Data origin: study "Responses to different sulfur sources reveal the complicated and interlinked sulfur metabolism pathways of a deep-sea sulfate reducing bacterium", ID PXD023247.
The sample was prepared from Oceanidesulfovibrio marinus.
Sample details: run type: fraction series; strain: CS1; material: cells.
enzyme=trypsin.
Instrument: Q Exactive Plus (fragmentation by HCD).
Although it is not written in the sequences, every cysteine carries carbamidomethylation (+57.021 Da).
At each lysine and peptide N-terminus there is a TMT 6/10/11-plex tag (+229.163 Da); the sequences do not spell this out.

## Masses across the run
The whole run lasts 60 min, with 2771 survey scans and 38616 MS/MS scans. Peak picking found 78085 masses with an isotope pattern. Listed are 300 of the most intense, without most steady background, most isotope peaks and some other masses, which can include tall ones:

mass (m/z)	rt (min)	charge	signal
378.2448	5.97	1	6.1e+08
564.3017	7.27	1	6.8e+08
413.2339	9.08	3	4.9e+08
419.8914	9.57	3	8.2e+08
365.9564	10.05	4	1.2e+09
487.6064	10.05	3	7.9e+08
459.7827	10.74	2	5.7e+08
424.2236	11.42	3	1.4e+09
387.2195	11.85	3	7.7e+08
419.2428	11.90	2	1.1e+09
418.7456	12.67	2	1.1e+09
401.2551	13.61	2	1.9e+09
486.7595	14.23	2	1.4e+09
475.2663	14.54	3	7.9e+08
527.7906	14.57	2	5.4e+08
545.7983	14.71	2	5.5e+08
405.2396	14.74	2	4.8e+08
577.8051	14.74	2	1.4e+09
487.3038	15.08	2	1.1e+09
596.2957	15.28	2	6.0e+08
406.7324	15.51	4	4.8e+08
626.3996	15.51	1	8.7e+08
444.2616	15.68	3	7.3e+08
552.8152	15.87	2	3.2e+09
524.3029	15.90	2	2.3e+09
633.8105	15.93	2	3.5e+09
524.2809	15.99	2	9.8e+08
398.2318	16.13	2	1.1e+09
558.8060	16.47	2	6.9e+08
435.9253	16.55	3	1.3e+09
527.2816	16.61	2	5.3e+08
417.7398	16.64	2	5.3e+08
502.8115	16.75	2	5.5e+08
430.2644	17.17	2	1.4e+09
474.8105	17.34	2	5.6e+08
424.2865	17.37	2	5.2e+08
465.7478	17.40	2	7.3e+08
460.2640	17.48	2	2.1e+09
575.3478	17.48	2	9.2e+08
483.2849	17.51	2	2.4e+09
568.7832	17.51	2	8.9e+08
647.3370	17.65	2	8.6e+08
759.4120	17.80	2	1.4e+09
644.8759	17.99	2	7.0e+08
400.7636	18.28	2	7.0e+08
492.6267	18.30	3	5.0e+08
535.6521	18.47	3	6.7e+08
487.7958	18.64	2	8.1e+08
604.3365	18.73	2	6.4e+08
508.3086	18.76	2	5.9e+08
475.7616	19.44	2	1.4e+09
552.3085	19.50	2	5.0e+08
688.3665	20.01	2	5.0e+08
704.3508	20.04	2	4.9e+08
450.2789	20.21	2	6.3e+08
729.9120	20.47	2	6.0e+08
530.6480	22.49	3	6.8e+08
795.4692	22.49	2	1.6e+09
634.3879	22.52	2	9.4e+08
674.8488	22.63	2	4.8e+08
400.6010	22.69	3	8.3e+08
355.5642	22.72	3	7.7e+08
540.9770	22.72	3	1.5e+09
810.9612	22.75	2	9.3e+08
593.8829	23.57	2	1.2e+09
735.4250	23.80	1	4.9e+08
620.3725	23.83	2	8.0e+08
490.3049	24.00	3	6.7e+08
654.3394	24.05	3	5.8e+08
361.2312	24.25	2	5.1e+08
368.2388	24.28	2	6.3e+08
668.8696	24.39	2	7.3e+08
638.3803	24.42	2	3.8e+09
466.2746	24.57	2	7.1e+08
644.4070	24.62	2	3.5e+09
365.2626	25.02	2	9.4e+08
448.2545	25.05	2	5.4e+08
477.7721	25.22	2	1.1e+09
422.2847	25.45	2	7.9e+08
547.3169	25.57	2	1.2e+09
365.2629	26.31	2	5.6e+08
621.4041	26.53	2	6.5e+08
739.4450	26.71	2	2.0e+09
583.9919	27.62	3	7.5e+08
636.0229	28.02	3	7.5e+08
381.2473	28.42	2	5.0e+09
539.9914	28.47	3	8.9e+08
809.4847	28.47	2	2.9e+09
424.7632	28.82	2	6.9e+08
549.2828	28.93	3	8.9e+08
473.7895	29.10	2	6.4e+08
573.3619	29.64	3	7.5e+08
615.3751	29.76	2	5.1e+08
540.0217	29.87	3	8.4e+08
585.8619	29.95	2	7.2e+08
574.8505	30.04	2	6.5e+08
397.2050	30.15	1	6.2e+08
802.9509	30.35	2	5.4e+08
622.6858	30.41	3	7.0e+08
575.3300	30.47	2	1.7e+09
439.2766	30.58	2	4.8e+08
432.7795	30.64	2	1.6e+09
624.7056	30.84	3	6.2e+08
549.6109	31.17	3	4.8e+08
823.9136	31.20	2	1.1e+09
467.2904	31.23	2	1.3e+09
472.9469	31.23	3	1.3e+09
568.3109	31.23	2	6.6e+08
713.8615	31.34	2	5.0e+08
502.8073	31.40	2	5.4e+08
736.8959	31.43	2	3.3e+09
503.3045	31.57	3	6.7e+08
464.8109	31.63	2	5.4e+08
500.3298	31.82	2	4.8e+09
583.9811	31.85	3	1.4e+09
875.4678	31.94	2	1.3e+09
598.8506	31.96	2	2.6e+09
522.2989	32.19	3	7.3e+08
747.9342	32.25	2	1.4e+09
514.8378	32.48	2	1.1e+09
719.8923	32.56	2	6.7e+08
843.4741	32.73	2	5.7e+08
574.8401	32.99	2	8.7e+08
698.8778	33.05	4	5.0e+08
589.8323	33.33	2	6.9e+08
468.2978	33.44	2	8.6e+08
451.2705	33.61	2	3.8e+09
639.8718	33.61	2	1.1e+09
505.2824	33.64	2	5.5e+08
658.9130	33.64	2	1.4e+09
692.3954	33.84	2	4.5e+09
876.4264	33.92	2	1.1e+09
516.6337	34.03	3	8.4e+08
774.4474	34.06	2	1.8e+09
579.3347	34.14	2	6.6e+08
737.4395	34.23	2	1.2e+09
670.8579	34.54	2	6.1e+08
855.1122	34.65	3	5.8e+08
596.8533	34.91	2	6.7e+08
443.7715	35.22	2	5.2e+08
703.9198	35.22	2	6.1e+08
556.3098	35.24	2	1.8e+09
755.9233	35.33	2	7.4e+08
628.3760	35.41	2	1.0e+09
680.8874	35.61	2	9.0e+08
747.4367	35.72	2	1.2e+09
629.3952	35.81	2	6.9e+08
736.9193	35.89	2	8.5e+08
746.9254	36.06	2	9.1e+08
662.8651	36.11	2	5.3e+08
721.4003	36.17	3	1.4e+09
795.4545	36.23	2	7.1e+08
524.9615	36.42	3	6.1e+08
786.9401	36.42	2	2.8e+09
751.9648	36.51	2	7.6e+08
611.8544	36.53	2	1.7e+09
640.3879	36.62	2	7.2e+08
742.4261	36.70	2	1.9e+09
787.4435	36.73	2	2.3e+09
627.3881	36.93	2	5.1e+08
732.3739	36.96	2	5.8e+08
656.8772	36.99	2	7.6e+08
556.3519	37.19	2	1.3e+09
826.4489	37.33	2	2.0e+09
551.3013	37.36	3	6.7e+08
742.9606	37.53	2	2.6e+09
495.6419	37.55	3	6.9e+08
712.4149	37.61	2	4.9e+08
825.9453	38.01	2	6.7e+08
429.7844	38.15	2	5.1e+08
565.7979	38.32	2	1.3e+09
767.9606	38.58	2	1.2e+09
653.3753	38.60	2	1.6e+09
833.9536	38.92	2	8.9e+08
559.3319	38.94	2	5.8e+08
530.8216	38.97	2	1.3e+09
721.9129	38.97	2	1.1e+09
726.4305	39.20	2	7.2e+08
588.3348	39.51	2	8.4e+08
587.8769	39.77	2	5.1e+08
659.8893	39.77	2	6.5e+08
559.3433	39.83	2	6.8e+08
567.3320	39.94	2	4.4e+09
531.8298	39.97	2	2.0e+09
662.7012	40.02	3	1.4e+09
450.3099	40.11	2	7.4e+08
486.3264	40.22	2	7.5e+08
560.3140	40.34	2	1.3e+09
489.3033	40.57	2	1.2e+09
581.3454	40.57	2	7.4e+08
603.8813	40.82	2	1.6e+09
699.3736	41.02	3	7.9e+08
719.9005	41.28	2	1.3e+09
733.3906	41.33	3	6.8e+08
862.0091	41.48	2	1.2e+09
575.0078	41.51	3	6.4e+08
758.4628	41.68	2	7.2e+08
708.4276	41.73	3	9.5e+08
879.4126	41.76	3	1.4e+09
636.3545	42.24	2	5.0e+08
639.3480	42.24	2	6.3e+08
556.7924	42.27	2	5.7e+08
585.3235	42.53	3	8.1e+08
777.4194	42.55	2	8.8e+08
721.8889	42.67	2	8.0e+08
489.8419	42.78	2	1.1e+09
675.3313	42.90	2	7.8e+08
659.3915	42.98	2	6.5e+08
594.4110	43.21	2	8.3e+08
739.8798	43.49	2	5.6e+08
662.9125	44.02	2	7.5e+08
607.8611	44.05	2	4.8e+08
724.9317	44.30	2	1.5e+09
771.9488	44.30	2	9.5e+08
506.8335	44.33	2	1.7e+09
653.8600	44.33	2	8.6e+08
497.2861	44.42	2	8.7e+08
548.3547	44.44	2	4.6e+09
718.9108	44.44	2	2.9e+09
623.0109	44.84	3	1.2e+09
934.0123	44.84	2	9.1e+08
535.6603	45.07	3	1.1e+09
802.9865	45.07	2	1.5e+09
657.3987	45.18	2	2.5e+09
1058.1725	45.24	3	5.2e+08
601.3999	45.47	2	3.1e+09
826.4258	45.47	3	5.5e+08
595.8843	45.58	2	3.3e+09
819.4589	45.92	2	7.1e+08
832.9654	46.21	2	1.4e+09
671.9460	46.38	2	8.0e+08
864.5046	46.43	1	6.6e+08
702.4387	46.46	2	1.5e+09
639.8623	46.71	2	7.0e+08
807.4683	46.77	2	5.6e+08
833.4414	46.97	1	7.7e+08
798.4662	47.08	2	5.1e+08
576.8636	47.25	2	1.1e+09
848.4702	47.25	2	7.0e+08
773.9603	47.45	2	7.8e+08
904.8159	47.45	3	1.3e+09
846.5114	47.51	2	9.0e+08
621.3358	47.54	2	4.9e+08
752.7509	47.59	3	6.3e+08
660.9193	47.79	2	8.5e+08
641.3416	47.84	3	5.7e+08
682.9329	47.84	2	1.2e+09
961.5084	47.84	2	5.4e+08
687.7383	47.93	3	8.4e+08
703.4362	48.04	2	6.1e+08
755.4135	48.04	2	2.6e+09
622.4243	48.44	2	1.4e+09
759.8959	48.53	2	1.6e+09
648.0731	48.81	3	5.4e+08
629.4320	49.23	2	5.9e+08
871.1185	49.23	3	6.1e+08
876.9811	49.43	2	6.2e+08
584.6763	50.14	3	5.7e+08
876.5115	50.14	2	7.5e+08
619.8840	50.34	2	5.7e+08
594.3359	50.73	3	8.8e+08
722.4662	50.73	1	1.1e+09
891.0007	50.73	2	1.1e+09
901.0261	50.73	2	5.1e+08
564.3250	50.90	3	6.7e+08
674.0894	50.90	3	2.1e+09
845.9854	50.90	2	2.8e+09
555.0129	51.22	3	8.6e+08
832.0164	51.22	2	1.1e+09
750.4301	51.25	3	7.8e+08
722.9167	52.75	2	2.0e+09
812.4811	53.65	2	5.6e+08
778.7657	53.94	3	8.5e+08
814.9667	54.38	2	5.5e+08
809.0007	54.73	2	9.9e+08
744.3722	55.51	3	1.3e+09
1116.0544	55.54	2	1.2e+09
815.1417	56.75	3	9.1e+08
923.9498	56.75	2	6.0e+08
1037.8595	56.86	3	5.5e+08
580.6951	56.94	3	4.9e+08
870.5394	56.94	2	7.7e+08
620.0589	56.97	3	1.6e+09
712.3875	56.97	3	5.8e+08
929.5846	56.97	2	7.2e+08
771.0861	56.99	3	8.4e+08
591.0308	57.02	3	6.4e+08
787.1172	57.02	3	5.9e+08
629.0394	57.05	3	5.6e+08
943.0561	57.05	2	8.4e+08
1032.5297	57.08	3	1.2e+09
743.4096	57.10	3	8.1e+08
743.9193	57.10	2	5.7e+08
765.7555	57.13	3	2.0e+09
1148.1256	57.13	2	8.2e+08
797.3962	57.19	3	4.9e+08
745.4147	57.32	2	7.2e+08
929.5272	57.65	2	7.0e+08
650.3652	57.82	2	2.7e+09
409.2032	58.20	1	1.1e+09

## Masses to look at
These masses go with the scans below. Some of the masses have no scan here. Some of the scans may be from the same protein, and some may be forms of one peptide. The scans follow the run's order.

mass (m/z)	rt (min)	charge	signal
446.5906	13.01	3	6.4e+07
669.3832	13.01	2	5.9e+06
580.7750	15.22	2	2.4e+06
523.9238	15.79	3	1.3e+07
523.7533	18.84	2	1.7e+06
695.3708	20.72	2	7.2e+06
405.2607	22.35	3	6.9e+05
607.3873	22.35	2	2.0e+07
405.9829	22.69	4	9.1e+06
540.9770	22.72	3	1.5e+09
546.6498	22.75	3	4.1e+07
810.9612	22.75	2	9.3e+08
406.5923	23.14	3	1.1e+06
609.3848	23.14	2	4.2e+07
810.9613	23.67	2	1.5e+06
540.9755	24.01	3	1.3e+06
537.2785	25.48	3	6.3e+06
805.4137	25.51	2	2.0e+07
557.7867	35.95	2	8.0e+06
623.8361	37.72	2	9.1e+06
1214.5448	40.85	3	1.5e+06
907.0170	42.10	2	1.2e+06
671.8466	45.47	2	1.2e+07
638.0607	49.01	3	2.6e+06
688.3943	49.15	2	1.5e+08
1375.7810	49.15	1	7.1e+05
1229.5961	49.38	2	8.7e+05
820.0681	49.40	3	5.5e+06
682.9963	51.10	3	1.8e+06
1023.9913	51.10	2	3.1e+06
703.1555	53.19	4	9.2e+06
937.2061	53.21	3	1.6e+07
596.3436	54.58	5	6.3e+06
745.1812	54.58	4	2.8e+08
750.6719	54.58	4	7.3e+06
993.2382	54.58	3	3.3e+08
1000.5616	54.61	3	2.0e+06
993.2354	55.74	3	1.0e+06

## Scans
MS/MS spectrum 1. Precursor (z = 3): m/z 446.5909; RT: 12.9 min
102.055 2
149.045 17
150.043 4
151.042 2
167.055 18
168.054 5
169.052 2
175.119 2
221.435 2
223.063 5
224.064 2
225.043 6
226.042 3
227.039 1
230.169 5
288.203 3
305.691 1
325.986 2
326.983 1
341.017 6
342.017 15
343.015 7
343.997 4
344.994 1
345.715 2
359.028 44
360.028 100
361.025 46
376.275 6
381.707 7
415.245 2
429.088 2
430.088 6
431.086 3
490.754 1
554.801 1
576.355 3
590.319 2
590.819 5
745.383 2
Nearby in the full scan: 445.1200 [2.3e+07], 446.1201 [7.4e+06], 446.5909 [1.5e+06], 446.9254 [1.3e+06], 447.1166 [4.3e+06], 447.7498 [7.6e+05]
Call: RFNDEAK
Certainty: probable
From: Thiol peroxidase (E8L03_05080, A0ABX6NCN0)
Assignments: {"immonium E": 102.055, "tag ion": 230.169, "y1": 376.275, "b4^2": 381.707, "y3": 576.355, "b4-NH3": 745.383}

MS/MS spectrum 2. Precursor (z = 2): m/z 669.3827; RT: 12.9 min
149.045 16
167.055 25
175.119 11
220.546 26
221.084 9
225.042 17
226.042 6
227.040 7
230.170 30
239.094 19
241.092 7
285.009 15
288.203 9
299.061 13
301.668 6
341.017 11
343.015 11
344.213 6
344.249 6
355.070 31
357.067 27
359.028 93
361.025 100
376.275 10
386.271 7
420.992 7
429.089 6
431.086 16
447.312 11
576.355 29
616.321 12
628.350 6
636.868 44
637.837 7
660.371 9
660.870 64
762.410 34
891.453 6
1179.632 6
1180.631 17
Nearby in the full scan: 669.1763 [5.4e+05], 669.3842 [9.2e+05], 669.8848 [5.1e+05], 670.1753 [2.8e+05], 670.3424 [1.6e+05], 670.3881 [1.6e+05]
Call: RFNDEAK
Certainty: probable
From: Thiol peroxidase (E8L03_05080, A0ABX6NCN0)
Assignments: {"tag ion": 230.170, "y1": 376.275, "b1": 386.271, "y2": 447.312, "y3": 576.355, "prec-H2O^2": 660.371, "prec-NH3^2": 660.870, "b4": 762.410, "b5": 891.453}

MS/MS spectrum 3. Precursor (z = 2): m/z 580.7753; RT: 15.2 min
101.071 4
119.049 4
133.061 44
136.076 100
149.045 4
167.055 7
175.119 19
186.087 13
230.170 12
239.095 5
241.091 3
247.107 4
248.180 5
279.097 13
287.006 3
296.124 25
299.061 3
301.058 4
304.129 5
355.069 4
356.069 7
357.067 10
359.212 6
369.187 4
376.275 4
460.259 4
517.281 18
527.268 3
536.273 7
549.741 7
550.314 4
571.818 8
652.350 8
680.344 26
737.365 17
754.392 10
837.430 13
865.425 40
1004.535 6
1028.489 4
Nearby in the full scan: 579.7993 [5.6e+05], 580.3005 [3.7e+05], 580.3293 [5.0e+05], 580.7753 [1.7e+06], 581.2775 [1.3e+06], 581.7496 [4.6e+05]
Call: ETGYGQYN
Certainty: confident
From: ABC transporter substrate-binding protein (DQK91_19555, A0A6P1ZEQ2)
Assignments: {"immonium Q": 101.071, "y1": 133.061, "immonium Y": 136.076, "internal GQ": 186.087, "tag ion": 230.170, "y2-NH3": 279.097, "y2": 296.124, "b1": 359.212, "b2": 460.259, "b3": 517.281, "a4": 652.350, "b4": 680.344, "b5": 737.365, "a6": 837.430, "b6": 865.425, "b7": 1028.489}

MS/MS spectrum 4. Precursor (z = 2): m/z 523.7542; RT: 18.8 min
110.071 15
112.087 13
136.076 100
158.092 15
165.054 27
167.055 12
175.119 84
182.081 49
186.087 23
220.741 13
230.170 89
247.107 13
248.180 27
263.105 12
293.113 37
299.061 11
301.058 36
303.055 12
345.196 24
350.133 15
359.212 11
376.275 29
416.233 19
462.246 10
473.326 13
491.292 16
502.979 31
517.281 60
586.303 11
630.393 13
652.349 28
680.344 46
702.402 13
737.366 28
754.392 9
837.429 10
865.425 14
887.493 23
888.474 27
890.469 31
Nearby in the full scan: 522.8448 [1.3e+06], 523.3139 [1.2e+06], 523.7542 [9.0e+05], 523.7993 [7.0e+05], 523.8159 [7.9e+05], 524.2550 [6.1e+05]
Relative to scan 3, the neutral mass is about 114.04 Da lighter. The peaks in common include scan 3's b1, b3, b4, b5 and b6. Shifted by that mass: scan 3's y2 to 182.081 (y1 here).
Call: ETGYGQY
Certainty: confident
From: ABC transporter substrate-binding protein (DQK91_19555, A0A6P1ZEQ2)
Assignments: {"immonium Y": 136.076, "y1": 182.081, "tag ion": 230.170, "y2-NH3": 293.113, "y3-NH3": 350.133, "b1": 359.212, "b3": 517.281, "a4": 652.349, "b4": 680.344, "b5": 737.366, "a6": 837.429, "b6": 865.425}

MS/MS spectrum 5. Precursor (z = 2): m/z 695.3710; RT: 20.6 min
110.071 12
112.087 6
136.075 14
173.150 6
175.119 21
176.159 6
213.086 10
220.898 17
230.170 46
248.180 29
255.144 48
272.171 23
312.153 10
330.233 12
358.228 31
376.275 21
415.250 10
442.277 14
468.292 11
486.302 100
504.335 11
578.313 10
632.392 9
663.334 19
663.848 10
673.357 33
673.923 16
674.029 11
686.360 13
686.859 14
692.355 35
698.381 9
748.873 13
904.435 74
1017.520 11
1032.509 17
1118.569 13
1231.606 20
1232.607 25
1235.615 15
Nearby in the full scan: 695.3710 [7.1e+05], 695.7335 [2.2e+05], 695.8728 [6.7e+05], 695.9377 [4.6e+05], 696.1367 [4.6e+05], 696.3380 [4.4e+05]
Call: QGYNPDLTPR
Certainty: confident
From: ABC transporter substrate-binding protein (DQK91_19555, A0A6P1ZEQ2)
Assignments: {"immonium R-NH3": 112.087, "immonium Y": 136.075, "y1": 175.119, "internal PD": 213.086, "tag ion": 230.170, "y2-NH3": 255.144, "y2": 272.171, "a1": 330.233, "b1": 358.228, "b2": 415.250, "y4-H2O": 468.292, "y4": 486.302, "b3": 578.313, "prec-H2O^2": 686.360, "prec-NH3^2": 686.859, "b4": 692.355, "y6": 698.381, "b6": 904.435, "b7": 1017.520, "y9": 1032.509, "b8": 1118.569}

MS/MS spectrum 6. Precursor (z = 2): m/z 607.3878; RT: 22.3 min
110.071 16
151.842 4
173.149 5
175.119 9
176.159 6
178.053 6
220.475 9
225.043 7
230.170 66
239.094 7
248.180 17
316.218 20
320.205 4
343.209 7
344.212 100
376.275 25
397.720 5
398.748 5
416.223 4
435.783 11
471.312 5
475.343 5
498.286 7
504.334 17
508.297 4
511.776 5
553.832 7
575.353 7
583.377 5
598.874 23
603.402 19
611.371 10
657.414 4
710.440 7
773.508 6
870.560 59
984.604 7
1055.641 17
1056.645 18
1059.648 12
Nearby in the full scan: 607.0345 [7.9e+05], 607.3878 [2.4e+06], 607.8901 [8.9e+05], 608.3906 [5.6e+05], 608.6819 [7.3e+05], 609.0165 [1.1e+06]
Call: NPGIVQK
Certainty: confident
From: ABC transporter substrate-binding protein (DQK91_19555, A0A6P1ZEQ2)
Assignments: {"tag ion": 230.170, "a1": 316.218, "b1": 344.212, "y1": 376.275, "y6^2": 435.783, "b3": 498.286, "y2": 504.334, "a4": 583.377, "prec-NH3^2": 598.874, "y3": 603.402, "b4": 611.371, "b5": 710.440, "y5": 773.508, "y6": 870.560}

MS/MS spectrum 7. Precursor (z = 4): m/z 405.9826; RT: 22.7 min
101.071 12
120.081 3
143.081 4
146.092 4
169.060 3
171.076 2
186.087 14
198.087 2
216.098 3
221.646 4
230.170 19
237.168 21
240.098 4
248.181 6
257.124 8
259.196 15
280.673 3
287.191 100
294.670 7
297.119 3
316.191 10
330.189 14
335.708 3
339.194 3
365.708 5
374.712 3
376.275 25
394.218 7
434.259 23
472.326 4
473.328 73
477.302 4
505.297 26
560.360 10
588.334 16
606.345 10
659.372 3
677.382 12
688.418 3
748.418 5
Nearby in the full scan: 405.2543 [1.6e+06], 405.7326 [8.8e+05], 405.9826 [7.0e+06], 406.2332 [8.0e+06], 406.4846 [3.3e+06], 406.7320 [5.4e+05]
Call: GFATAAGQQSPK
Certainty: confident
From: ABC transporter substrate-binding protein (DQK91_19555, A0A6P1ZEQ2)
Assignments: {"immonium Q": 101.071, "immonium F": 120.081, "internal AA": 143.081, "internal GQ": 186.087, "internal QS-H2O": 198.087, "internal QS": 216.098, "tag ion": 230.170, "y2^2": 237.168, "internal QQ": 257.124, "a1": 259.196, "b1": 287.191, "y4-H2O^2": 335.708, "y1": 376.275, "b2": 434.259, "y2": 473.328, "a3": 477.302, "b3": 505.297, "y3": 560.360, "b4-H2O": 588.334, "b4": 606.345, "b5-H2O": 659.372, "b5": 677.382, "y4": 688.418, "b6": 748.418}

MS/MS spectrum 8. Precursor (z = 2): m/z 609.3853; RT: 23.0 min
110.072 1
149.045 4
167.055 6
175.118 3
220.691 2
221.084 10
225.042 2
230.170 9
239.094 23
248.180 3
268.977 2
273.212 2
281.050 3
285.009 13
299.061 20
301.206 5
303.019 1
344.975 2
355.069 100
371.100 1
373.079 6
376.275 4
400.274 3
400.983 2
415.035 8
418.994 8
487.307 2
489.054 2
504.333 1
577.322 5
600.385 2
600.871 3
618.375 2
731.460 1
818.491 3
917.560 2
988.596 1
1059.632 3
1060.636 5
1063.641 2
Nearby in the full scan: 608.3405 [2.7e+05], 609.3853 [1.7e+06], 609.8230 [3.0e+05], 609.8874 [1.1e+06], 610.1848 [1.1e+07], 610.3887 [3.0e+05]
Call: AVSLNQK
Certainty: probable
From: Thiol peroxidase (E8L03_05080, A0ABX6NCN0)
Assignments: {"tag ion": 230.170, "a1": 273.212, "b1": 301.206, "y1": 376.275, "b2": 400.274, "b3": 487.307, "y2": 504.333, "b4": 600.385, "prec-NH3^2": 600.871, "y3": 618.375, "y4": 731.460, "y5": 818.491, "y6": 917.560}

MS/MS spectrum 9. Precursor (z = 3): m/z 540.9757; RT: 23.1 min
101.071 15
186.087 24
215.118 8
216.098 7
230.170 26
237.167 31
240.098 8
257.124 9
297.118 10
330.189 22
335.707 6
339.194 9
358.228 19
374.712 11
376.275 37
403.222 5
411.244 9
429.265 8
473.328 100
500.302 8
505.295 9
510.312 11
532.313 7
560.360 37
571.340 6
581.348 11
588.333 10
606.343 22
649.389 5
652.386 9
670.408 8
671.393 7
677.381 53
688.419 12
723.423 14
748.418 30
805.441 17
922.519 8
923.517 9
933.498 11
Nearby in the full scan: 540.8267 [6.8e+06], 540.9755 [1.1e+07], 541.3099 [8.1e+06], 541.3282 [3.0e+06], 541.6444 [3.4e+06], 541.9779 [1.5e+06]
The same neutral mass as scan 7, in a different charge state and at about the same time. The peaks in common include that scan's b4, b5, b6, y1, y2, y2^2, y3 and y4.
Call: GFATAAGQQSPK
Certainty: confident
From: ABC transporter substrate-binding protein (DQK91_19555, A0A6P1ZEQ2)
Assignments: {"immonium Q": 101.071, "internal GQ": 186.087, "internal QS": 216.098, "tag ion": 230.170, "y2^2": 237.167, "internal QQ": 257.124, "y4-H2O^2": 335.707, "y1": 376.275, "y2": 473.328, "b3": 505.295, "y3": 560.360, "b4-H2O": 588.333, "b4": 606.343, "a5": 649.389, "y4-H2O": 670.408, "y4-NH3": 671.393, "b5": 677.381, "y4": 688.419, "b6": 748.418, "b7": 805.441, "b8": 933.498}

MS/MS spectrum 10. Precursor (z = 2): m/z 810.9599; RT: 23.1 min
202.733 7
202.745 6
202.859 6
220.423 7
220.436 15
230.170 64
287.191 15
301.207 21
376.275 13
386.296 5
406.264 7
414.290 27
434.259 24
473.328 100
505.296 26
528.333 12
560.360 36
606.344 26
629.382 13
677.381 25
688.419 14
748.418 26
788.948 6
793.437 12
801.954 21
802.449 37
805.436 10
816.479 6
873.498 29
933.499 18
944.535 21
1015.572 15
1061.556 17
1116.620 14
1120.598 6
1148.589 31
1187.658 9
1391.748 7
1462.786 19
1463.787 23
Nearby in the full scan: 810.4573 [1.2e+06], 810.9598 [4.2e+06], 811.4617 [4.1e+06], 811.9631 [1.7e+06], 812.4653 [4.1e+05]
Same neutral mass as scan 9, in a different charge state and at about the same time. The peaks in common include scan 9's b5, b6, b7, b8, y1, y2, y3 and y4.
Call: GFATAAGQQSPK
Certainty: confident
From: ABC transporter substrate-binding protein (DQK91_19555, A0A6P1ZEQ2)
Assignments: {"tag ion": 230.170, "b1": 287.191, "y1": 376.275, "a2": 406.264, "b2": 434.259, "y2": 473.328, "b3": 505.296, "y3": 560.360, "b4": 606.344, "b5": 677.381, "y4": 688.419, "b6": 748.418, "prec-H2O^2": 801.954, "prec-NH3^2": 802.449, "b7": 805.436, "y5": 816.479, "y6": 873.498, "b8": 933.499, "y7": 944.535, "y8": 1015.572, "b9": 1061.556, "y9": 1116.620, "a10": 1120.598, "b10": 1148.589, "y10": 1187.658}

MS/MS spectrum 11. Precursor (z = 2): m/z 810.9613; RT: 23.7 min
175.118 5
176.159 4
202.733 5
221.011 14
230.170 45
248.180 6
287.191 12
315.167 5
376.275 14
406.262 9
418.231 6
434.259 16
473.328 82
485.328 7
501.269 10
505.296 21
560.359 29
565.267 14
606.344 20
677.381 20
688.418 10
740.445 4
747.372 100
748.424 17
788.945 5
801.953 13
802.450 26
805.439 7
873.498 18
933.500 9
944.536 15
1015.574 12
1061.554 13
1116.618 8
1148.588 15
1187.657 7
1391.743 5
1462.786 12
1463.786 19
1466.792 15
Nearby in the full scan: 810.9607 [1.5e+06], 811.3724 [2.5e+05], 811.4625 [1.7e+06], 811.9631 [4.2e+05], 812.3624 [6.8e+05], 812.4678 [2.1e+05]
The same neutral mass as scan 9, at another charge. The peaks in common include scan 9's b5, b6, b7, b8, y1, y2, y3 and y4.
Call: GFATAAGQQSPK
Certainty: confident
From: ABC transporter substrate-binding protein (DQK91_19555, A0A6P1ZEQ2)
Assignments: {"tag ion": 230.170, "b1": 287.191, "internal ATAA": 315.167, "y1": 376.275, "a2": 406.262, "b2": 434.259, "y2": 473.328, "b3": 505.296, "y3": 560.359, "b4": 606.344, "b5": 677.381, "y4": 688.418, "b6": 748.424, "prec-H2O^2": 801.953, "prec-NH3^2": 802.450, "b7": 805.439, "y6": 873.498, "b8": 933.500, "y7": 944.536, "y8": 1015.574, "b9": 1061.554, "y9": 1116.618, "b10": 1148.588, "y10": 1187.657}

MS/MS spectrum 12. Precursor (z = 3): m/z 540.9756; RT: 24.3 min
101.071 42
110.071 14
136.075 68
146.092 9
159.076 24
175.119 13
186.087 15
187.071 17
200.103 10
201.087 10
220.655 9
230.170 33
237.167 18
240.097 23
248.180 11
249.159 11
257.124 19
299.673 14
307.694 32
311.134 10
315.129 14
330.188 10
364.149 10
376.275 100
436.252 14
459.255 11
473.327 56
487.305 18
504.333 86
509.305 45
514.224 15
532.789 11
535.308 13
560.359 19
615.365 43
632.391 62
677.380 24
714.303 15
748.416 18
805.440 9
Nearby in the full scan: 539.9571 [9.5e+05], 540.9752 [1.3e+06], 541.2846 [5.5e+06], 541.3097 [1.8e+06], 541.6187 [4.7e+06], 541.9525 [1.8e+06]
Same neutral mass as scan 10, at another charge. The peaks in common include scan 10's b5, b6, b7, y1, y2 and y3.
Call: GFATAAGQQSPK
Certainty: confident
From: ABC transporter substrate-binding protein (DQK91_19555, A0A6P1ZEQ2)
Assignments: {"immonium Q": 101.071, "internal AAG": 200.103, "tag ion": 230.170, "y2^2": 237.167, "internal AGQ": 257.124, "y1": 376.275, "y2": 473.327, "y3": 560.359, "b5": 677.380, "b6": 748.416, "b7": 805.440}

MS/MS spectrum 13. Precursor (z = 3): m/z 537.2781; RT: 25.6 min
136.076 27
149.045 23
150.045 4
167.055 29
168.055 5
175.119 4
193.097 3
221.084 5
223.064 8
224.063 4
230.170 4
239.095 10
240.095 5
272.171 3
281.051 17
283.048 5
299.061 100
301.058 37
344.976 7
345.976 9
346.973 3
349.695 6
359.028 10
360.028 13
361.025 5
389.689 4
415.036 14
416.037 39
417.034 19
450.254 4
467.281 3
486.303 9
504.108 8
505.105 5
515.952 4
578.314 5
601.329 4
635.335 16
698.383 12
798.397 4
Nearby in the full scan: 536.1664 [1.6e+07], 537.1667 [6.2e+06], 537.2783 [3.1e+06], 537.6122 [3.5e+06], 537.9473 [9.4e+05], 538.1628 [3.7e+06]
Compared with scan 5, the neutral mass is about 220.09 Da heavier. Shared peaks include that scan's y1, y2, y4 and y6. Shifted by that mass: that scan's b1 to 578.314 (b3 here), b2 to 635.335 (b4 here), b3 to 798.397 (b5 here).
Call: GYQGYNPDLTPR
Certainty: confident
From: ABC transporter substrate-binding protein (DQK91_19555, A0A6P1ZEQ2)
Assignments: {"immonium Y": 136.076, "y1": 175.119, "tag ion": 230.170, "y2": 272.171, "y6^2": 349.695, "b2": 450.254, "y4": 486.303, "b3": 578.314, "y5": 601.329, "b4": 635.335, "y6": 698.383, "b5": 798.397}

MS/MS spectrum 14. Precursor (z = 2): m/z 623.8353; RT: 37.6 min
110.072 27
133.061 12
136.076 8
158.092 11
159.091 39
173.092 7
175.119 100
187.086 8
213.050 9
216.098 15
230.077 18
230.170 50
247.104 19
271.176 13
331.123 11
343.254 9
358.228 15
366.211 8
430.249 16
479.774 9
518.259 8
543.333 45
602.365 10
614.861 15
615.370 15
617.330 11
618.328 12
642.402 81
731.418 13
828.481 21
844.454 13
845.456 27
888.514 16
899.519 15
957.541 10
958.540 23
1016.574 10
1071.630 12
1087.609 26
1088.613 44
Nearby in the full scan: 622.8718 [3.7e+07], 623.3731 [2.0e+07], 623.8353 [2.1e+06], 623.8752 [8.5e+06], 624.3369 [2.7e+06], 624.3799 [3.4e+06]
Call: EAIVWATNN
Certainty: confident
From: ABC transporter substrate-binding protein (DQK91_19555, A0A6P1ZEQ2)
Assignments: {"y1": 133.061, "immonium W": 159.091, "y2-NH3": 230.077, "tag ion": 230.170, "y2": 247.104, "y3-NH3": 331.123, "b2": 430.249, "b3": 543.333, "b4": 642.402, "b5": 828.481, "b6": 899.519}

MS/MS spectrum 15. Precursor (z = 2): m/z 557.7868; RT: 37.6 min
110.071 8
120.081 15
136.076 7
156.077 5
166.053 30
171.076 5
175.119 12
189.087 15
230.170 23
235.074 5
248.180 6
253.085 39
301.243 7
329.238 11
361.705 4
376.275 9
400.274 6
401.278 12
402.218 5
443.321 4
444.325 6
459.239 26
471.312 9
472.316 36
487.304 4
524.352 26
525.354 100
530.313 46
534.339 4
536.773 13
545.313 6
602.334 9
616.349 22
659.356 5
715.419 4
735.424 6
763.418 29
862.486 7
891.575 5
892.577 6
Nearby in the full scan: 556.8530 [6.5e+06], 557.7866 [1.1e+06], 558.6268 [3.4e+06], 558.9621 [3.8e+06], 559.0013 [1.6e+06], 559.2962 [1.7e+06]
Call: VSEAFVSM[Oxidation]
Certainty: confident
From: ABC transporter substrate-binding protein (DQK91_19555, A0A6P1ZEQ2)
Assignments: {"immonium F": 120.081, "y1": 166.053, "y2-CH4SO": 189.087, "tag ion": 230.170, "y2-H2O": 235.074, "y2": 253.085, "a1": 301.243, "b1": 329.238, "b3": 545.313, "b4": 616.349, "a5": 735.424, "b5": 763.418, "b6": 862.486}

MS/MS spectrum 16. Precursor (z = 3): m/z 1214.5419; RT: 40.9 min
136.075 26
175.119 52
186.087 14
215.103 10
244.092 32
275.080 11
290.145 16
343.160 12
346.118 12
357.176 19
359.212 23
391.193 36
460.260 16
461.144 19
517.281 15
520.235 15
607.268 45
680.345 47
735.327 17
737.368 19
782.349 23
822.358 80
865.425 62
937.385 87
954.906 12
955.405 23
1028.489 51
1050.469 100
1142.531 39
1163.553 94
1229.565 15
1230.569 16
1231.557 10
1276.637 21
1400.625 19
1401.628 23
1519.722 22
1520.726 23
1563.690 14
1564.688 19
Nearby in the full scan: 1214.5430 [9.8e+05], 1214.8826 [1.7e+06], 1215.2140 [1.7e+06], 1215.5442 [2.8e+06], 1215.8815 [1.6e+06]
Relative to scan 3, this peptide measures about 2481.07 Da heavier. Recurring here: that scan's b1, b2, b3, b4, b5, b6 and b7.
Call: ETGYGQYNSGNYCNADVDQIILDSQSETDR
Certainty: confident
From: ABC transporter substrate-binding protein (DQK91_19555, A0A6P1ZEQ2)
Assignments: {"immonium Y": 136.075, "y1": 175.119, "internal GQ": 186.087, "internal DV": 215.103, "internal DQ": 244.092, "internal CN": 275.080, "y2": 290.145, "internal VDQ": 343.160, "internal CNA": 346.118, "internal DQI": 357.176, "b1": 359.212, "y3": 391.193, "b2": 460.260, "internal CNAD": 461.144, "b3": 517.281, "y4": 520.235, "y5": 607.268, "b4": 680.345, "y6": 735.327, "b5": 737.368, "y7": 822.358, "b6": 865.425, "y8": 937.385, "b7": 1028.489, "y9": 1050.469, "b8": 1142.531, "y10": 1163.553, "b9": 1229.565, "b9+i": 1230.569, "y11": 1276.637, "b11": 1400.625, "b11+i": 1401.628, "y13": 1519.722, "y13+i": 1520.726, "b12": 1563.690, "b12+i": 1564.688}

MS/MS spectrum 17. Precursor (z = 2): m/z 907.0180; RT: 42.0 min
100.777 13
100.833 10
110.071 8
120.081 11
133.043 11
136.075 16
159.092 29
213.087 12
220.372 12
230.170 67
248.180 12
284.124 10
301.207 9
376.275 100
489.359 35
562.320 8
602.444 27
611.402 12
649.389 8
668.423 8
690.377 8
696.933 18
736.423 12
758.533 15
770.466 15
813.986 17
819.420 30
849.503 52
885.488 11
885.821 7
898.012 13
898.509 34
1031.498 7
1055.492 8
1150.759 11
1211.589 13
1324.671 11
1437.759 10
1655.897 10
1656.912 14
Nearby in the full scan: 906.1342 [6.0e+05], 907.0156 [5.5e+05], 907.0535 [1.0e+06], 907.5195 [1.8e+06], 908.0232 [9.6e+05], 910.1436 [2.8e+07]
Call: DASFGNAYGVLIK
Certainty: probable
From: Thiol peroxidase (E8L03_05080, A0ABX6NCN0)
Assignments: {"immonium F": 120.081, "immonium Y": 136.075, "tag ion": 230.170, "y1": 376.275, "y2": 489.359, "y3": 602.444, "y5": 758.533, "prec-H2O^2": 898.012, "prec-NH3^2": 898.509, "b8": 1055.492, "b10": 1211.589, "b11": 1324.671, "b12": 1437.759}

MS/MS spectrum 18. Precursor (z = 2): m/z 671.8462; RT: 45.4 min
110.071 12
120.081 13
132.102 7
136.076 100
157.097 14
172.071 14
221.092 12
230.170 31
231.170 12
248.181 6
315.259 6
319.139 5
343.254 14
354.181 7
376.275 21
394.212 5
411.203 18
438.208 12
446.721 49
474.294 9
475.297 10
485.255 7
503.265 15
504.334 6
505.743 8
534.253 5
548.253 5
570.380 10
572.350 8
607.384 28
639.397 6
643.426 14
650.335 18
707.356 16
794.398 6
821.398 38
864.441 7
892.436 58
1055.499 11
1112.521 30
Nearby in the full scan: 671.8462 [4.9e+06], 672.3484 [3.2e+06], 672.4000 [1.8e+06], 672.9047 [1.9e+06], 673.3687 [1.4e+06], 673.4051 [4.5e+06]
Call: DASFGNAYGVL
Certainty: confident
From: Thiol peroxidase (E8L03_05080, A0ABX6NCN0)
Assignments: {"immonium F": 120.081, "y1": 132.102, "immonium Y": 136.076, "internal GV": 157.097, "internal GN": 172.071, "internal YG": 221.092, "tag ion": 230.170, "y2": 231.170, "internal FGN": 319.139, "b3-H2O": 485.255, "b3": 503.265, "b4": 650.335, "b5": 707.356, "b6": 821.398, "a7": 864.441, "b7": 892.436, "b8": 1055.499, "b9": 1112.521}

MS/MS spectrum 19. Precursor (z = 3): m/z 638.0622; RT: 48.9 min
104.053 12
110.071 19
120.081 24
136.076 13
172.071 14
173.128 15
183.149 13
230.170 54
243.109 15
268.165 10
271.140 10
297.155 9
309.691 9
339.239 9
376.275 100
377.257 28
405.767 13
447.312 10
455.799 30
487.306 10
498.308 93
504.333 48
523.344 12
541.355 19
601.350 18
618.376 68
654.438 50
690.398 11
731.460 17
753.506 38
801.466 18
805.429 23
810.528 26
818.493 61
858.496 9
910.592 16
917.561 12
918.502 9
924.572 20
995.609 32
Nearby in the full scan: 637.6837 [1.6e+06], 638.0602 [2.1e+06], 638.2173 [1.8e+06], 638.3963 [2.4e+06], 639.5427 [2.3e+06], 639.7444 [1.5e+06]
Compared with scan 8, this peptide measures about 694.41 Da heavier. Shared peaks include that scan's y1, y2, y3, y4, y5 and y6. Shifted by that mass: that scan's b1 to 995.609 (b8 here).
Call: PLTLVGNAVSLNQK
Certainty: confident
From: Thiol peroxidase (E8L03_05080, A0ABX6NCN0)
Assignments: {"internal GN": 172.071, "tag ion": 230.170, "internal NQ": 243.109, "internal VGN": 271.140, "y3^2": 309.691, "y1": 376.275, "y2-NH3": 487.306, "y2": 504.333, "b3-H2O": 523.344, "b3": 541.355, "y3-NH3": 601.350, "y3": 618.376, "b4": 654.438, "y4": 731.460, "b5": 753.506, "y5-NH3": 801.466, "b6": 810.528, "y5": 818.493, "y6": 917.561, "b7": 924.572, "b8": 995.609}

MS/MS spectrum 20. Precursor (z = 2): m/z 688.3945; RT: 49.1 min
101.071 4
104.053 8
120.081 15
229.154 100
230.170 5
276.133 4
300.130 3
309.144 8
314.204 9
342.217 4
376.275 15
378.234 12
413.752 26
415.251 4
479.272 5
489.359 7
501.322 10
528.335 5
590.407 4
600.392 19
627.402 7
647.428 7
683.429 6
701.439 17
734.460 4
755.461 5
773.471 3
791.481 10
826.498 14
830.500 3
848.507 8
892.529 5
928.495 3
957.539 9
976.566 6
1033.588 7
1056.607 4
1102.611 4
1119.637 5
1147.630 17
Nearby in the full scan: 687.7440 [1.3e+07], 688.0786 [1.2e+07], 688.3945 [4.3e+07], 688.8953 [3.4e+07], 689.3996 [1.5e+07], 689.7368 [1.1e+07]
Call: TGLVTFQGNPL
Certainty: confident
From: Thiol peroxidase (E8L03_05080, A0ABX6NCN0)
Assignments: {"immonium Q": 101.071, "immonium F": 120.081, "y2": 229.154, "tag ion": 230.170, "internal FQ": 276.133, "internal QGN": 300.130, "internal LVT": 314.204, "b3": 501.322, "b4": 600.392, "b5-H2O": 683.429, "b5": 701.439, "b6-H2O": 830.500, "b6": 848.507, "b7": 976.566, "b8": 1033.588, "a9": 1119.637, "b9": 1147.630}

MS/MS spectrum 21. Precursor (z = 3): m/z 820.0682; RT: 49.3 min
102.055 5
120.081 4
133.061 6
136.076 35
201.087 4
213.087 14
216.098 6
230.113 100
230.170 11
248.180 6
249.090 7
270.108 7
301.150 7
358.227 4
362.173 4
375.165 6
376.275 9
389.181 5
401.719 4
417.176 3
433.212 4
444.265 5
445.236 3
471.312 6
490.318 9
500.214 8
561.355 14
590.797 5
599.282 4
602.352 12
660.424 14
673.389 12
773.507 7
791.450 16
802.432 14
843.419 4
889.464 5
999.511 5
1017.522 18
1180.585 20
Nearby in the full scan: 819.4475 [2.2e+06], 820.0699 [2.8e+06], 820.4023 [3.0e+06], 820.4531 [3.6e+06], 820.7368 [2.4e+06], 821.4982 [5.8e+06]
Call: QLMAESQYPDGFTVTM[Oxidation]IAPN
Certainty: confident
From: ABC transporter substrate-binding protein (DQK91_19555, A0A6P1ZEQ2)
Assignments: {"immonium E": 102.055, "immonium F": 120.081, "y1": 133.061, "immonium Y": 136.076, "internal AE": 201.087, "y2-NH3": 213.087, "internal SQ": 216.098, "y2": 230.113, "tag ion": 230.170, "internal TM[Oxidation]": 249.090, "internal PDG": 270.108, "y3": 301.150, "b1": 358.227, "internal TM[Oxidation]I": 362.173, "internal QYP": 389.181, "internal PDGF": 417.176, "internal TM[Oxidation]IA": 433.212, "b2": 471.312, "b3": 602.352, "b4": 673.389, "b5": 802.432, "b6": 889.464, "b7-H2O": 999.511, "b7": 1017.522, "b8": 1180.585}

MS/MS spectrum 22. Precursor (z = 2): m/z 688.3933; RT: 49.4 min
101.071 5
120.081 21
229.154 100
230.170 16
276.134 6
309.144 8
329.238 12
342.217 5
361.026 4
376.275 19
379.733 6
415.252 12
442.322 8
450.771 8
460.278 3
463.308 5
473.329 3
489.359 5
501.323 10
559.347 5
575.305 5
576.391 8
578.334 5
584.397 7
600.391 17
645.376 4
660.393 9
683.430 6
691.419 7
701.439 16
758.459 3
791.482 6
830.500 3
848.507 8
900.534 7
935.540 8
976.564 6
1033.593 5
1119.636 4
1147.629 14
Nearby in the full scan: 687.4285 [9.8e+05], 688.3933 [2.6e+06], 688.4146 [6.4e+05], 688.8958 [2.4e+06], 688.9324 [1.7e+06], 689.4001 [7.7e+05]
Same precursor as scan 20 and at about the same time. Shared peaks include that scan's b3, b4, b5, b6, b7, b8, b9 and y2.
Call: TGLVTFQGNPL
Certainty: confident
From: Thiol peroxidase (E8L03_05080, A0ABX6NCN0)
Assignments: {"immonium Q": 101.071, "immonium F": 120.081, "y2": 229.154, "tag ion": 230.170, "internal FQ": 276.134, "a3": 473.329, "b3": 501.323, "b4": 600.391, "b5-H2O": 683.430, "b5": 701.439, "b6-H2O": 830.500, "b6": 848.507, "b7": 976.564, "b8": 1033.593, "a9": 1119.636, "b9": 1147.629}

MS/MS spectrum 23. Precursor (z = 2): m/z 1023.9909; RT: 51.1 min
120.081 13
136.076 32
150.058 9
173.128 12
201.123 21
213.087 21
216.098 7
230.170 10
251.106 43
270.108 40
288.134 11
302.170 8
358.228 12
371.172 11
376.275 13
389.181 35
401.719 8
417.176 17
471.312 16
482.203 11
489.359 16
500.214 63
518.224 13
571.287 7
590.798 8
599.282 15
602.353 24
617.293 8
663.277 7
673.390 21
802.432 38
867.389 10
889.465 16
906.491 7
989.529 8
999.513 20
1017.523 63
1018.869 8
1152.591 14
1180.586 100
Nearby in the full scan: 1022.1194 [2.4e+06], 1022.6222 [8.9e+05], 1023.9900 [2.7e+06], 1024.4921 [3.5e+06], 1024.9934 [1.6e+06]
Against scan 21, this peptide measures about 411.22 Da lighter. The peaks in common include scan 21's b1, b2, b3, b4, b5, b6, b7 and b8.
Call: QLMAESQYPDGFTVTM
Certainty: confident
From: ABC transporter substrate-binding protein (DQK91_19555, A0A6P1ZEQ2)
Assignments: {"immonium F": 120.081, "immonium Y": 136.076, "y1": 150.058, "internal TV-CO": 173.128, "internal TV": 201.123, "internal PD": 213.087, "internal SQ": 216.098, "tag ion": 230.170, "y2": 251.106, "internal PDG": 270.108, "internal TVT": 302.170, "b1": 358.228, "internal QYP": 389.181, "internal PDGF": 417.176, "b2": 471.312, "internal PDGFT": 518.224, "b3": 602.353, "internal PDGFTV": 617.293, "b4": 673.390, "b5": 802.432, "y8": 867.389, "b6": 889.465, "a7": 989.529, "b7-H2O": 999.513, "b7": 1017.523, "a8": 1152.591, "b8": 1180.586}

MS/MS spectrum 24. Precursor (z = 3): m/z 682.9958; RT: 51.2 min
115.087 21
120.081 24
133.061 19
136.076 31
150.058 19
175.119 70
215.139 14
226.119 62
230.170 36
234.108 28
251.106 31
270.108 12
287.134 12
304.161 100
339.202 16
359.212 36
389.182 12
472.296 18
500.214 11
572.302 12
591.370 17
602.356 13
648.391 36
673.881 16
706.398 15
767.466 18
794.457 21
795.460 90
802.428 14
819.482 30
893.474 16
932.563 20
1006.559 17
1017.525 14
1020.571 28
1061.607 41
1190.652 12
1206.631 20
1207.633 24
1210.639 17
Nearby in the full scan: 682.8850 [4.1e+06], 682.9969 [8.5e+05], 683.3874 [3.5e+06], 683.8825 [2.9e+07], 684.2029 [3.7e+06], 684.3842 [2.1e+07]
Same neutral mass as scan 23, at another charge and at about the same time. Shared peaks include scan 23's b3, b5, b7, y1 and y2.
Call: QLMAESQYPDGFTVTM
Certainty: possible
From: ABC transporter substrate-binding protein (DQK91_19555, A0A6P1ZEQ2), if the peptide is right
Assignments: {"immonium F": 120.081, "immonium Y": 136.076, "y1": 150.058, "tag ion": 230.170, "y2": 251.106, "b3": 602.356, "b5": 802.428, "b7": 1017.525}

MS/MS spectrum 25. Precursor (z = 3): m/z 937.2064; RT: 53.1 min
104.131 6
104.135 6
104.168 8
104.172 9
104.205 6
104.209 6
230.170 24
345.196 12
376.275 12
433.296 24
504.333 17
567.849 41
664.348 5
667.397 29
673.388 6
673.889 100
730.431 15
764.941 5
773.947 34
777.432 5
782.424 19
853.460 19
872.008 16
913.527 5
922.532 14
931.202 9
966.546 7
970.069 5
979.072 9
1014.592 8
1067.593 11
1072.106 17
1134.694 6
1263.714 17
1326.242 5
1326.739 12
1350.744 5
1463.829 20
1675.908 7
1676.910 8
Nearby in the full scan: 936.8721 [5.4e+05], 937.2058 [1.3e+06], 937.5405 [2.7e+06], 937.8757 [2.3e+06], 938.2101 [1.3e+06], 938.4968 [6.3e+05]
Call: DFTALKPDLSPVTLADYAGK
Certainty: confident
From: Thiol peroxidase (E8L03_05080, A0ABX6NCN0)
Assignments: {"tag ion": 230.170, "b1": 345.196, "y1": 376.275, "y2": 433.296, "y3": 504.333, "b6^2": 567.849, "b4": 664.348, "y4": 667.397, "b8^2": 673.889, "b9^2": 730.431, "b10-H2O^2": 764.941, "b10^2": 773.947, "b5": 777.432, "y5": 782.424, "y6": 853.460, "b12^2": 872.008, "b13-H2O^2": 913.527, "b13^2": 922.532, "prec-H2O^3": 931.202, "y7": 966.546, "b14-H2O^2": 970.069, "b14^2": 979.072, "b15^2": 1014.592, "y8": 1067.593, "b16^2": 1072.106, "b6": 1134.694, "y10": 1263.714, "y11": 1350.744, "y12": 1463.829, "y14": 1675.908, "y14+i": 1676.910}

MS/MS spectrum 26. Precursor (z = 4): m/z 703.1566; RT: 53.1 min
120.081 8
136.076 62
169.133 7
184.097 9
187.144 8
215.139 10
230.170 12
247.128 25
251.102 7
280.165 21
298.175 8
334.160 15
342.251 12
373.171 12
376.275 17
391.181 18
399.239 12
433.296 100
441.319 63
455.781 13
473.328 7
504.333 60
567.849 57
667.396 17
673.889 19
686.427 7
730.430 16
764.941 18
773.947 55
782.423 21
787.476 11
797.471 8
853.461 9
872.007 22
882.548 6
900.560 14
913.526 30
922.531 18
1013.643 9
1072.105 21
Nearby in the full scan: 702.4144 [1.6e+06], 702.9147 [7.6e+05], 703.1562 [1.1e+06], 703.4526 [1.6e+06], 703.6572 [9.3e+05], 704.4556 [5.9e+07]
Same neutral mass as scan 25, at another charge and at about the same time. Recurring here: scan 25's b13^2, b16^2, y1, y2, y3, y4, y5 and y6.
Call: DFTALKPDLSPVTLADYAGK
Certainty: confident
From: Thiol peroxidase (E8L03_05080, A0ABX6NCN0)
Assignments: {"immonium F": 120.081, "immonium Y": 136.076, "internal TL-CO": 187.144, "internal TL": 215.139, "tag ion": 230.170, "internal LSP-H2O": 280.165, "internal LSP": 298.175, "y1": 376.275, "y2": 433.296, "y3": 504.333, "b6^2": 567.849, "y4": 667.396, "b8^2": 673.889, "b9^2": 730.430, "b10-H2O^2": 764.941, "b10^2": 773.947, "y5": 782.423, "y6": 853.461, "b12^2": 872.007, "b13-H2O^2": 913.526, "b13^2": 922.531, "b16^2": 1072.105}

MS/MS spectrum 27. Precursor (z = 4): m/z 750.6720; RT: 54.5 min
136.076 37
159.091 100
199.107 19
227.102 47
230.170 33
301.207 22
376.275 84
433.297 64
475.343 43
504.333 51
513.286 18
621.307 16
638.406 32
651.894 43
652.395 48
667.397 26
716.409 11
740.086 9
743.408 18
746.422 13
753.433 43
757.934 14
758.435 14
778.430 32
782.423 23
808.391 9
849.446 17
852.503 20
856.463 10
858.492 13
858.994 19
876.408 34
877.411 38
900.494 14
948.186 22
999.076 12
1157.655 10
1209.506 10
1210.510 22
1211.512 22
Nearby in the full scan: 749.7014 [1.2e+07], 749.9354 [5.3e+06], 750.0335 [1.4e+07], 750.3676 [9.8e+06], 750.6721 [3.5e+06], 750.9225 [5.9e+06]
Call: APDFTALKPDLSPVTLADYAGK + a sodium ion in place of a proton (+21.982 Da) (site open)
Certainty: possible
From: Thiol peroxidase (E8L03_05080, A0ABX6NCN0), if the peptide is right
Assignments: {"immonium Y": 136.076, "tag ion": 230.170, "b1": 301.207, "y1": 376.275, "y2": 433.297, "y3": 504.333, "b3": 513.286, "b8^2": 651.894, "b8^2+i": 652.395, "y4": 667.397, "y12^2": 743.408, "prec-NH3^4": 746.422, "b10^2": 757.934, "b10^2+i": 758.435, "y14^2": 849.446, "y21^3": 900.494}

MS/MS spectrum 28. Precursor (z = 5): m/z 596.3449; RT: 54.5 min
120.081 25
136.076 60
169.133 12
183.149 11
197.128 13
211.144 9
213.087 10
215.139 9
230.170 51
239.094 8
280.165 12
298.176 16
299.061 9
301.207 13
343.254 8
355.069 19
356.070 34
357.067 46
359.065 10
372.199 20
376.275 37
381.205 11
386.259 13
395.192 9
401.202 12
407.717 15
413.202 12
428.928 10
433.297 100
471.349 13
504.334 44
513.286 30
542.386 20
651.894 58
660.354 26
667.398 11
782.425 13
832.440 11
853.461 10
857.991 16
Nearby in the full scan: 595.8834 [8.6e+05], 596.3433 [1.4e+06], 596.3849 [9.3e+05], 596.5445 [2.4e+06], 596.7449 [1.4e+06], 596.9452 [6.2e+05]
Compared with scan 25, this peptide measures about 168.09 Da heavier. The peaks in common include scan 25's y1, y2, y3, y4, y5 and y6. Shifted by that mass, divided by the ion's charge: that scan's b1 to 513.286 (b3 here), b4 to 832.440 (b6 here), b6^2 to 651.894 (b8^2 here), b10^2 to 857.991 (b12^2 here).
Call: APDFTALKPDLSPVTLADYAGK
Certainty: confident
From: Thiol peroxidase (E8L03_05080, A0ABX6NCN0)
Assignments: {"immonium F": 120.081, "immonium Y": 136.076, "internal PV-CO": 169.133, "internal PV": 197.128, "internal PD": 213.087, "internal TL": 215.139, "tag ion": 230.170, "internal LSP-H2O": 280.165, "internal LSP": 298.176, "b1": 301.207, "y1": 376.275, "internal TLAD": 401.202, "internal PDLS": 413.202, "y2": 433.297, "internal LK": 471.349, "y3": 504.334, "b3": 513.286, "internal ALK": 542.386, "b8^2": 651.894, "b4": 660.354, "y4": 667.398, "y5": 782.425, "b6": 832.440, "y6": 853.461, "b12^2": 857.991}

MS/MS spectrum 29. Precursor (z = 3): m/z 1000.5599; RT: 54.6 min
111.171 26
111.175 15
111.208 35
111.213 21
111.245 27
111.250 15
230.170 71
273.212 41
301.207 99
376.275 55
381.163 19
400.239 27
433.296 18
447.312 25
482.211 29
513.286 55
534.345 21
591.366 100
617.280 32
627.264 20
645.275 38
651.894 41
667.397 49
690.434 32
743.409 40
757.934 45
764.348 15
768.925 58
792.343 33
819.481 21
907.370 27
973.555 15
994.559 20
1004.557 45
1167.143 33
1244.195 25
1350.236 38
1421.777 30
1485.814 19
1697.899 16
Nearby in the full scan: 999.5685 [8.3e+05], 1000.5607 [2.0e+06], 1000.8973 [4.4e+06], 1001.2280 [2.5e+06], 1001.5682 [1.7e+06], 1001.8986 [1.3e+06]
Call: no confident match

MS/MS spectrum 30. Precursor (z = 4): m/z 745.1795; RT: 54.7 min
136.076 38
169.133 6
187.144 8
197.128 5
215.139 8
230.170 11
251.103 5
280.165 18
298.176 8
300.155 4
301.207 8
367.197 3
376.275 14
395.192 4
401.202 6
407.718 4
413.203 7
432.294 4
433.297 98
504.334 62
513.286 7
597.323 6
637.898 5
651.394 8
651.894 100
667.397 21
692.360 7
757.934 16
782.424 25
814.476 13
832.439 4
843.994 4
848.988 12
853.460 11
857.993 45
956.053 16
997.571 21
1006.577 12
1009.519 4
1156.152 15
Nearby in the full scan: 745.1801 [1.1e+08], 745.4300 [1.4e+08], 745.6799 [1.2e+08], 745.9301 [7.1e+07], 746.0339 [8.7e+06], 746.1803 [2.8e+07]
The same neutral mass as scan 28, in a different charge state and at about the same time. Recurring here: that scan's b8^2, b12^2, y1, y2, y3, y4, y5 and y6.
Call: APDFTALKPDLSPVTLADYAGK
Certainty: confident
From: Thiol peroxidase (E8L03_05080, A0ABX6NCN0)
Assignments: {"immonium Y": 136.076, "internal PV-CO": 169.133, "internal TL-CO": 187.144, "internal PV": 197.128, "internal TL": 215.139, "tag ion": 230.170, "internal LSP-H2O": 280.165, "internal LSP": 298.176, "internal LAD": 300.155, "b1": 301.207, "y1": 376.275, "internal TLAD": 401.202, "internal PDLS": 413.203, "y2": 433.297, "y3": 504.334, "b3": 513.286, "internal PVTLAD": 597.323, "b8^2": 651.894, "y4": 667.397, "b10^2": 757.934, "y5": 782.424, "b11^2": 814.476, "b6": 832.439, "b12-H2O^2": 848.988, "y6": 853.460, "b12^2": 857.993, "b14^2": 956.053, "b15-H2O^2": 997.571, "b15^2": 1006.577, "b18^2": 1156.152}

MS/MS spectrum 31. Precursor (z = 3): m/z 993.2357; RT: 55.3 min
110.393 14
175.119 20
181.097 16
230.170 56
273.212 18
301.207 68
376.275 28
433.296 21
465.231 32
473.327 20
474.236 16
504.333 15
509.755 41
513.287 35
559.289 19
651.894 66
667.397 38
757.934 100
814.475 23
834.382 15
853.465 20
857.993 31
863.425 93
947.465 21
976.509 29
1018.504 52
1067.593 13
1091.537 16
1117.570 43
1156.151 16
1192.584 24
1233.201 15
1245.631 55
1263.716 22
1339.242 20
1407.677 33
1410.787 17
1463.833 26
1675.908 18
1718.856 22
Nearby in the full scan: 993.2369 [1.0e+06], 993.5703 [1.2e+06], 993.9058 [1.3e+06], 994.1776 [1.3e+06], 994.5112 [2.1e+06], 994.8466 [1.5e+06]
The same neutral mass as scan 28, in a different charge state. The peaks in common include that scan's b3, b8^2, b12^2, y1, y2, y3, y4 and y6.
Call: APDFTALKPDLSPVTLADYAGK
Certainty: confident
From: Thiol peroxidase (E8L03_05080, A0ABX6NCN0)
Assignments: {"tag ion": 230.170, "a1": 273.212, "b1": 301.207, "y1": 376.275, "y2": 433.296, "y3": 504.333, "b3": 513.287, "b8^2": 651.894, "y4": 667.397, "b10^2": 757.934, "b11^2": 814.475, "y6": 853.465, "b12^2": 857.993, "y8": 1067.593, "b18^2": 1156.151, "y19^2": 1233.201, "y10": 1263.716, "y21^2": 1339.242, "y12": 1463.833, "y14": 1675.908}

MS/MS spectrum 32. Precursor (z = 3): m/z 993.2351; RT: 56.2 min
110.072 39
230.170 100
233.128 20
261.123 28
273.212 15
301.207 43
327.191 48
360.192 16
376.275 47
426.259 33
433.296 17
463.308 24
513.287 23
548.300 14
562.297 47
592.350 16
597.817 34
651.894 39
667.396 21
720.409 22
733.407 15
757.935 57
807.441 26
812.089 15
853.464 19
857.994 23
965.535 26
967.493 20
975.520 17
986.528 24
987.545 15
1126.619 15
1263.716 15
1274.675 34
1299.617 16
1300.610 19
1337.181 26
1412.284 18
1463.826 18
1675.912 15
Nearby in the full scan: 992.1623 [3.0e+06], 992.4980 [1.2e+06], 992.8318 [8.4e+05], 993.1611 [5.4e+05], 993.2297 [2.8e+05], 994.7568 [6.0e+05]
The same precursor as scan 31. The peaks in common include scan 31's b12^2, y1, y2, y4, y6, y10, y12 and y14.
Call: APDFTALKPDLSPVTLADYAGK
Certainty: probable
From: Thiol peroxidase (E8L03_05080, A0ABX6NCN0)
Assignments: {"tag ion": 230.170, "a1": 273.212, "b1": 301.207, "y1": 376.275, "y2": 433.296, "b3": 513.287, "b8^2": 651.894, "y4": 667.396, "b10^2": 757.935, "y6": 853.464, "b12^2": 857.994, "prec-NH3^3": 987.545, "y10": 1263.716, "y12": 1463.826, "y14": 1675.912}

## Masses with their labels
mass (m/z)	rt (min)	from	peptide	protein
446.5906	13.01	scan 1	RFNDEAK	Thiol peroxidase (A0ABX6NCN0)
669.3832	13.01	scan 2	RFNDEAK	Thiol peroxidase (A0ABX6NCN0)
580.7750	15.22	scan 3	ETGYGQYN	ABC transporter substrate-binding protein (A0A6P1ZEQ2)
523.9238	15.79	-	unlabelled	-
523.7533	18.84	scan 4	ETGYGQY	ABC transporter substrate-binding protein (A0A6P1ZEQ2)
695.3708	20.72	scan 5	QGYNPDLTPR	ABC transporter substrate-binding protein (A0A6P1ZEQ2)
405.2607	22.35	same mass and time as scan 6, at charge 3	NPGIVQK	ABC transporter substrate-binding protein (A0A6P1ZEQ2)
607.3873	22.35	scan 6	NPGIVQK	ABC transporter substrate-binding protein (A0A6P1ZEQ2)
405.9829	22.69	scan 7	GFATAAGQQSPK	ABC transporter substrate-binding protein (A0A6P1ZEQ2)
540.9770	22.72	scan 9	GFATAAGQQSPK	ABC transporter substrate-binding protein (A0A6P1ZEQ2)
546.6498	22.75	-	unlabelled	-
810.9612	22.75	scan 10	GFATAAGQQSPK	ABC transporter substrate-binding protein (A0A6P1ZEQ2)
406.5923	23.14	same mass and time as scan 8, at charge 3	AVSLNQK	Thiol peroxidase (A0ABX6NCN0)
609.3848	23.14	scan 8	AVSLNQK	Thiol peroxidase (A0ABX6NCN0)
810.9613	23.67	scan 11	GFATAAGQQSPK	ABC transporter substrate-binding protein (A0A6P1ZEQ2)
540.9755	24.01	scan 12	GFATAAGQQSPK	ABC transporter substrate-binding protein (A0A6P1ZEQ2)
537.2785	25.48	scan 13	GYQGYNPDLTPR	ABC transporter substrate-binding protein (A0A6P1ZEQ2)
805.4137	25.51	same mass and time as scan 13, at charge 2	GYQGYNPDLTPR	ABC transporter substrate-binding protein (A0A6P1ZEQ2)
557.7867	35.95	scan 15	VSEAFVSM[Oxidation]	ABC transporter substrate-binding protein (A0A6P1ZEQ2)
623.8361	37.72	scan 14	EAIVWATNN	ABC transporter substrate-binding protein (A0A6P1ZEQ2)
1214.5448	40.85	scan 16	ETGYGQYNSGNYCNADVDQIILDSQSETDR	ABC transporter substrate-binding protein (A0A6P1ZEQ2)
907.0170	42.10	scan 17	DASFGNAYGVLIK	Thiol peroxidase (A0ABX6NCN0)
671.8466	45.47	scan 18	DASFGNAYGVL	Thiol peroxidase (A0ABX6NCN0)
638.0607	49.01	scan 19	PLTLVGNAVSLNQK	Thiol peroxidase (A0ABX6NCN0)
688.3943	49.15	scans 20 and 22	TGLVTFQGNPL	Thiol peroxidase (A0ABX6NCN0)
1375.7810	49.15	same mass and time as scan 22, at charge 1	TGLVTFQGNPL	Thiol peroxidase (A0ABX6NCN0)
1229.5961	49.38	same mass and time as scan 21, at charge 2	QLMAESQYPDGFTVTM[Oxidation]IAPN	ABC transporter substrate-binding protein (A0A6P1ZEQ2)
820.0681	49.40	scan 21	QLMAESQYPDGFTVTM[Oxidation]IAPN	ABC transporter substrate-binding protein (A0A6P1ZEQ2)
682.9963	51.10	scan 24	QLMAESQYPDGFTVTM (uncertain)	ABC transporter substrate-binding protein (A0A6P1ZEQ2), if the peptide is right
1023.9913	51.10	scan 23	QLMAESQYPDGFTVTM	ABC transporter substrate-binding protein (A0A6P1ZEQ2)
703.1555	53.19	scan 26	DFTALKPDLSPVTLADYAGK	Thiol peroxidase (A0ABX6NCN0)
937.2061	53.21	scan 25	DFTALKPDLSPVTLADYAGK	Thiol peroxidase (A0ABX6NCN0)
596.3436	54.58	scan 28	APDFTALKPDLSPVTLADYAGK	Thiol peroxidase (A0ABX6NCN0)
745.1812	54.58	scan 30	APDFTALKPDLSPVTLADYAGK	Thiol peroxidase (A0ABX6NCN0)
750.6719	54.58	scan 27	APDFTALKPDLSPVTLADYAGK + a sodium ion in place of a proton (+21.982 Da) (site open) (only a guess)	Thiol peroxidase (A0ABX6NCN0), if the peptide is right
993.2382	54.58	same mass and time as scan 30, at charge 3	APDFTALKPDLSPVTLADYAGK	Thiol peroxidase (A0ABX6NCN0)
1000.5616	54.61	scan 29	unlabelled	-
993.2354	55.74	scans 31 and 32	APDFTALKPDLSPVTLADYAGK	Thiol peroxidase (A0ABX6NCN0)

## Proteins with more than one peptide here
- Scans 1, 2, 8, 17, 18, 19, 20, 22, 25, 26, 28, 30, 31 and 32: 8 peptides of Thiol peroxidase (E8L03_05080, A0ABX6NCN0). These scans cover residues 5-49, 70-76 and 115-127 of its 171 residues. Scan 27 may belong here too.
- Scans 3, 4, 5, 6, 7, 9, 10, 11, 12, 13, 14, 15, 16, 21 and 23: 11 peptides of ABC transporter substrate-binding protein (DQK91_19555, A0A6P1ZEQ2). These scans cover residues 292-306, 310-333, 341-360, 369-376 and 431-460 of its 516 residues. Scan 24 may belong here too.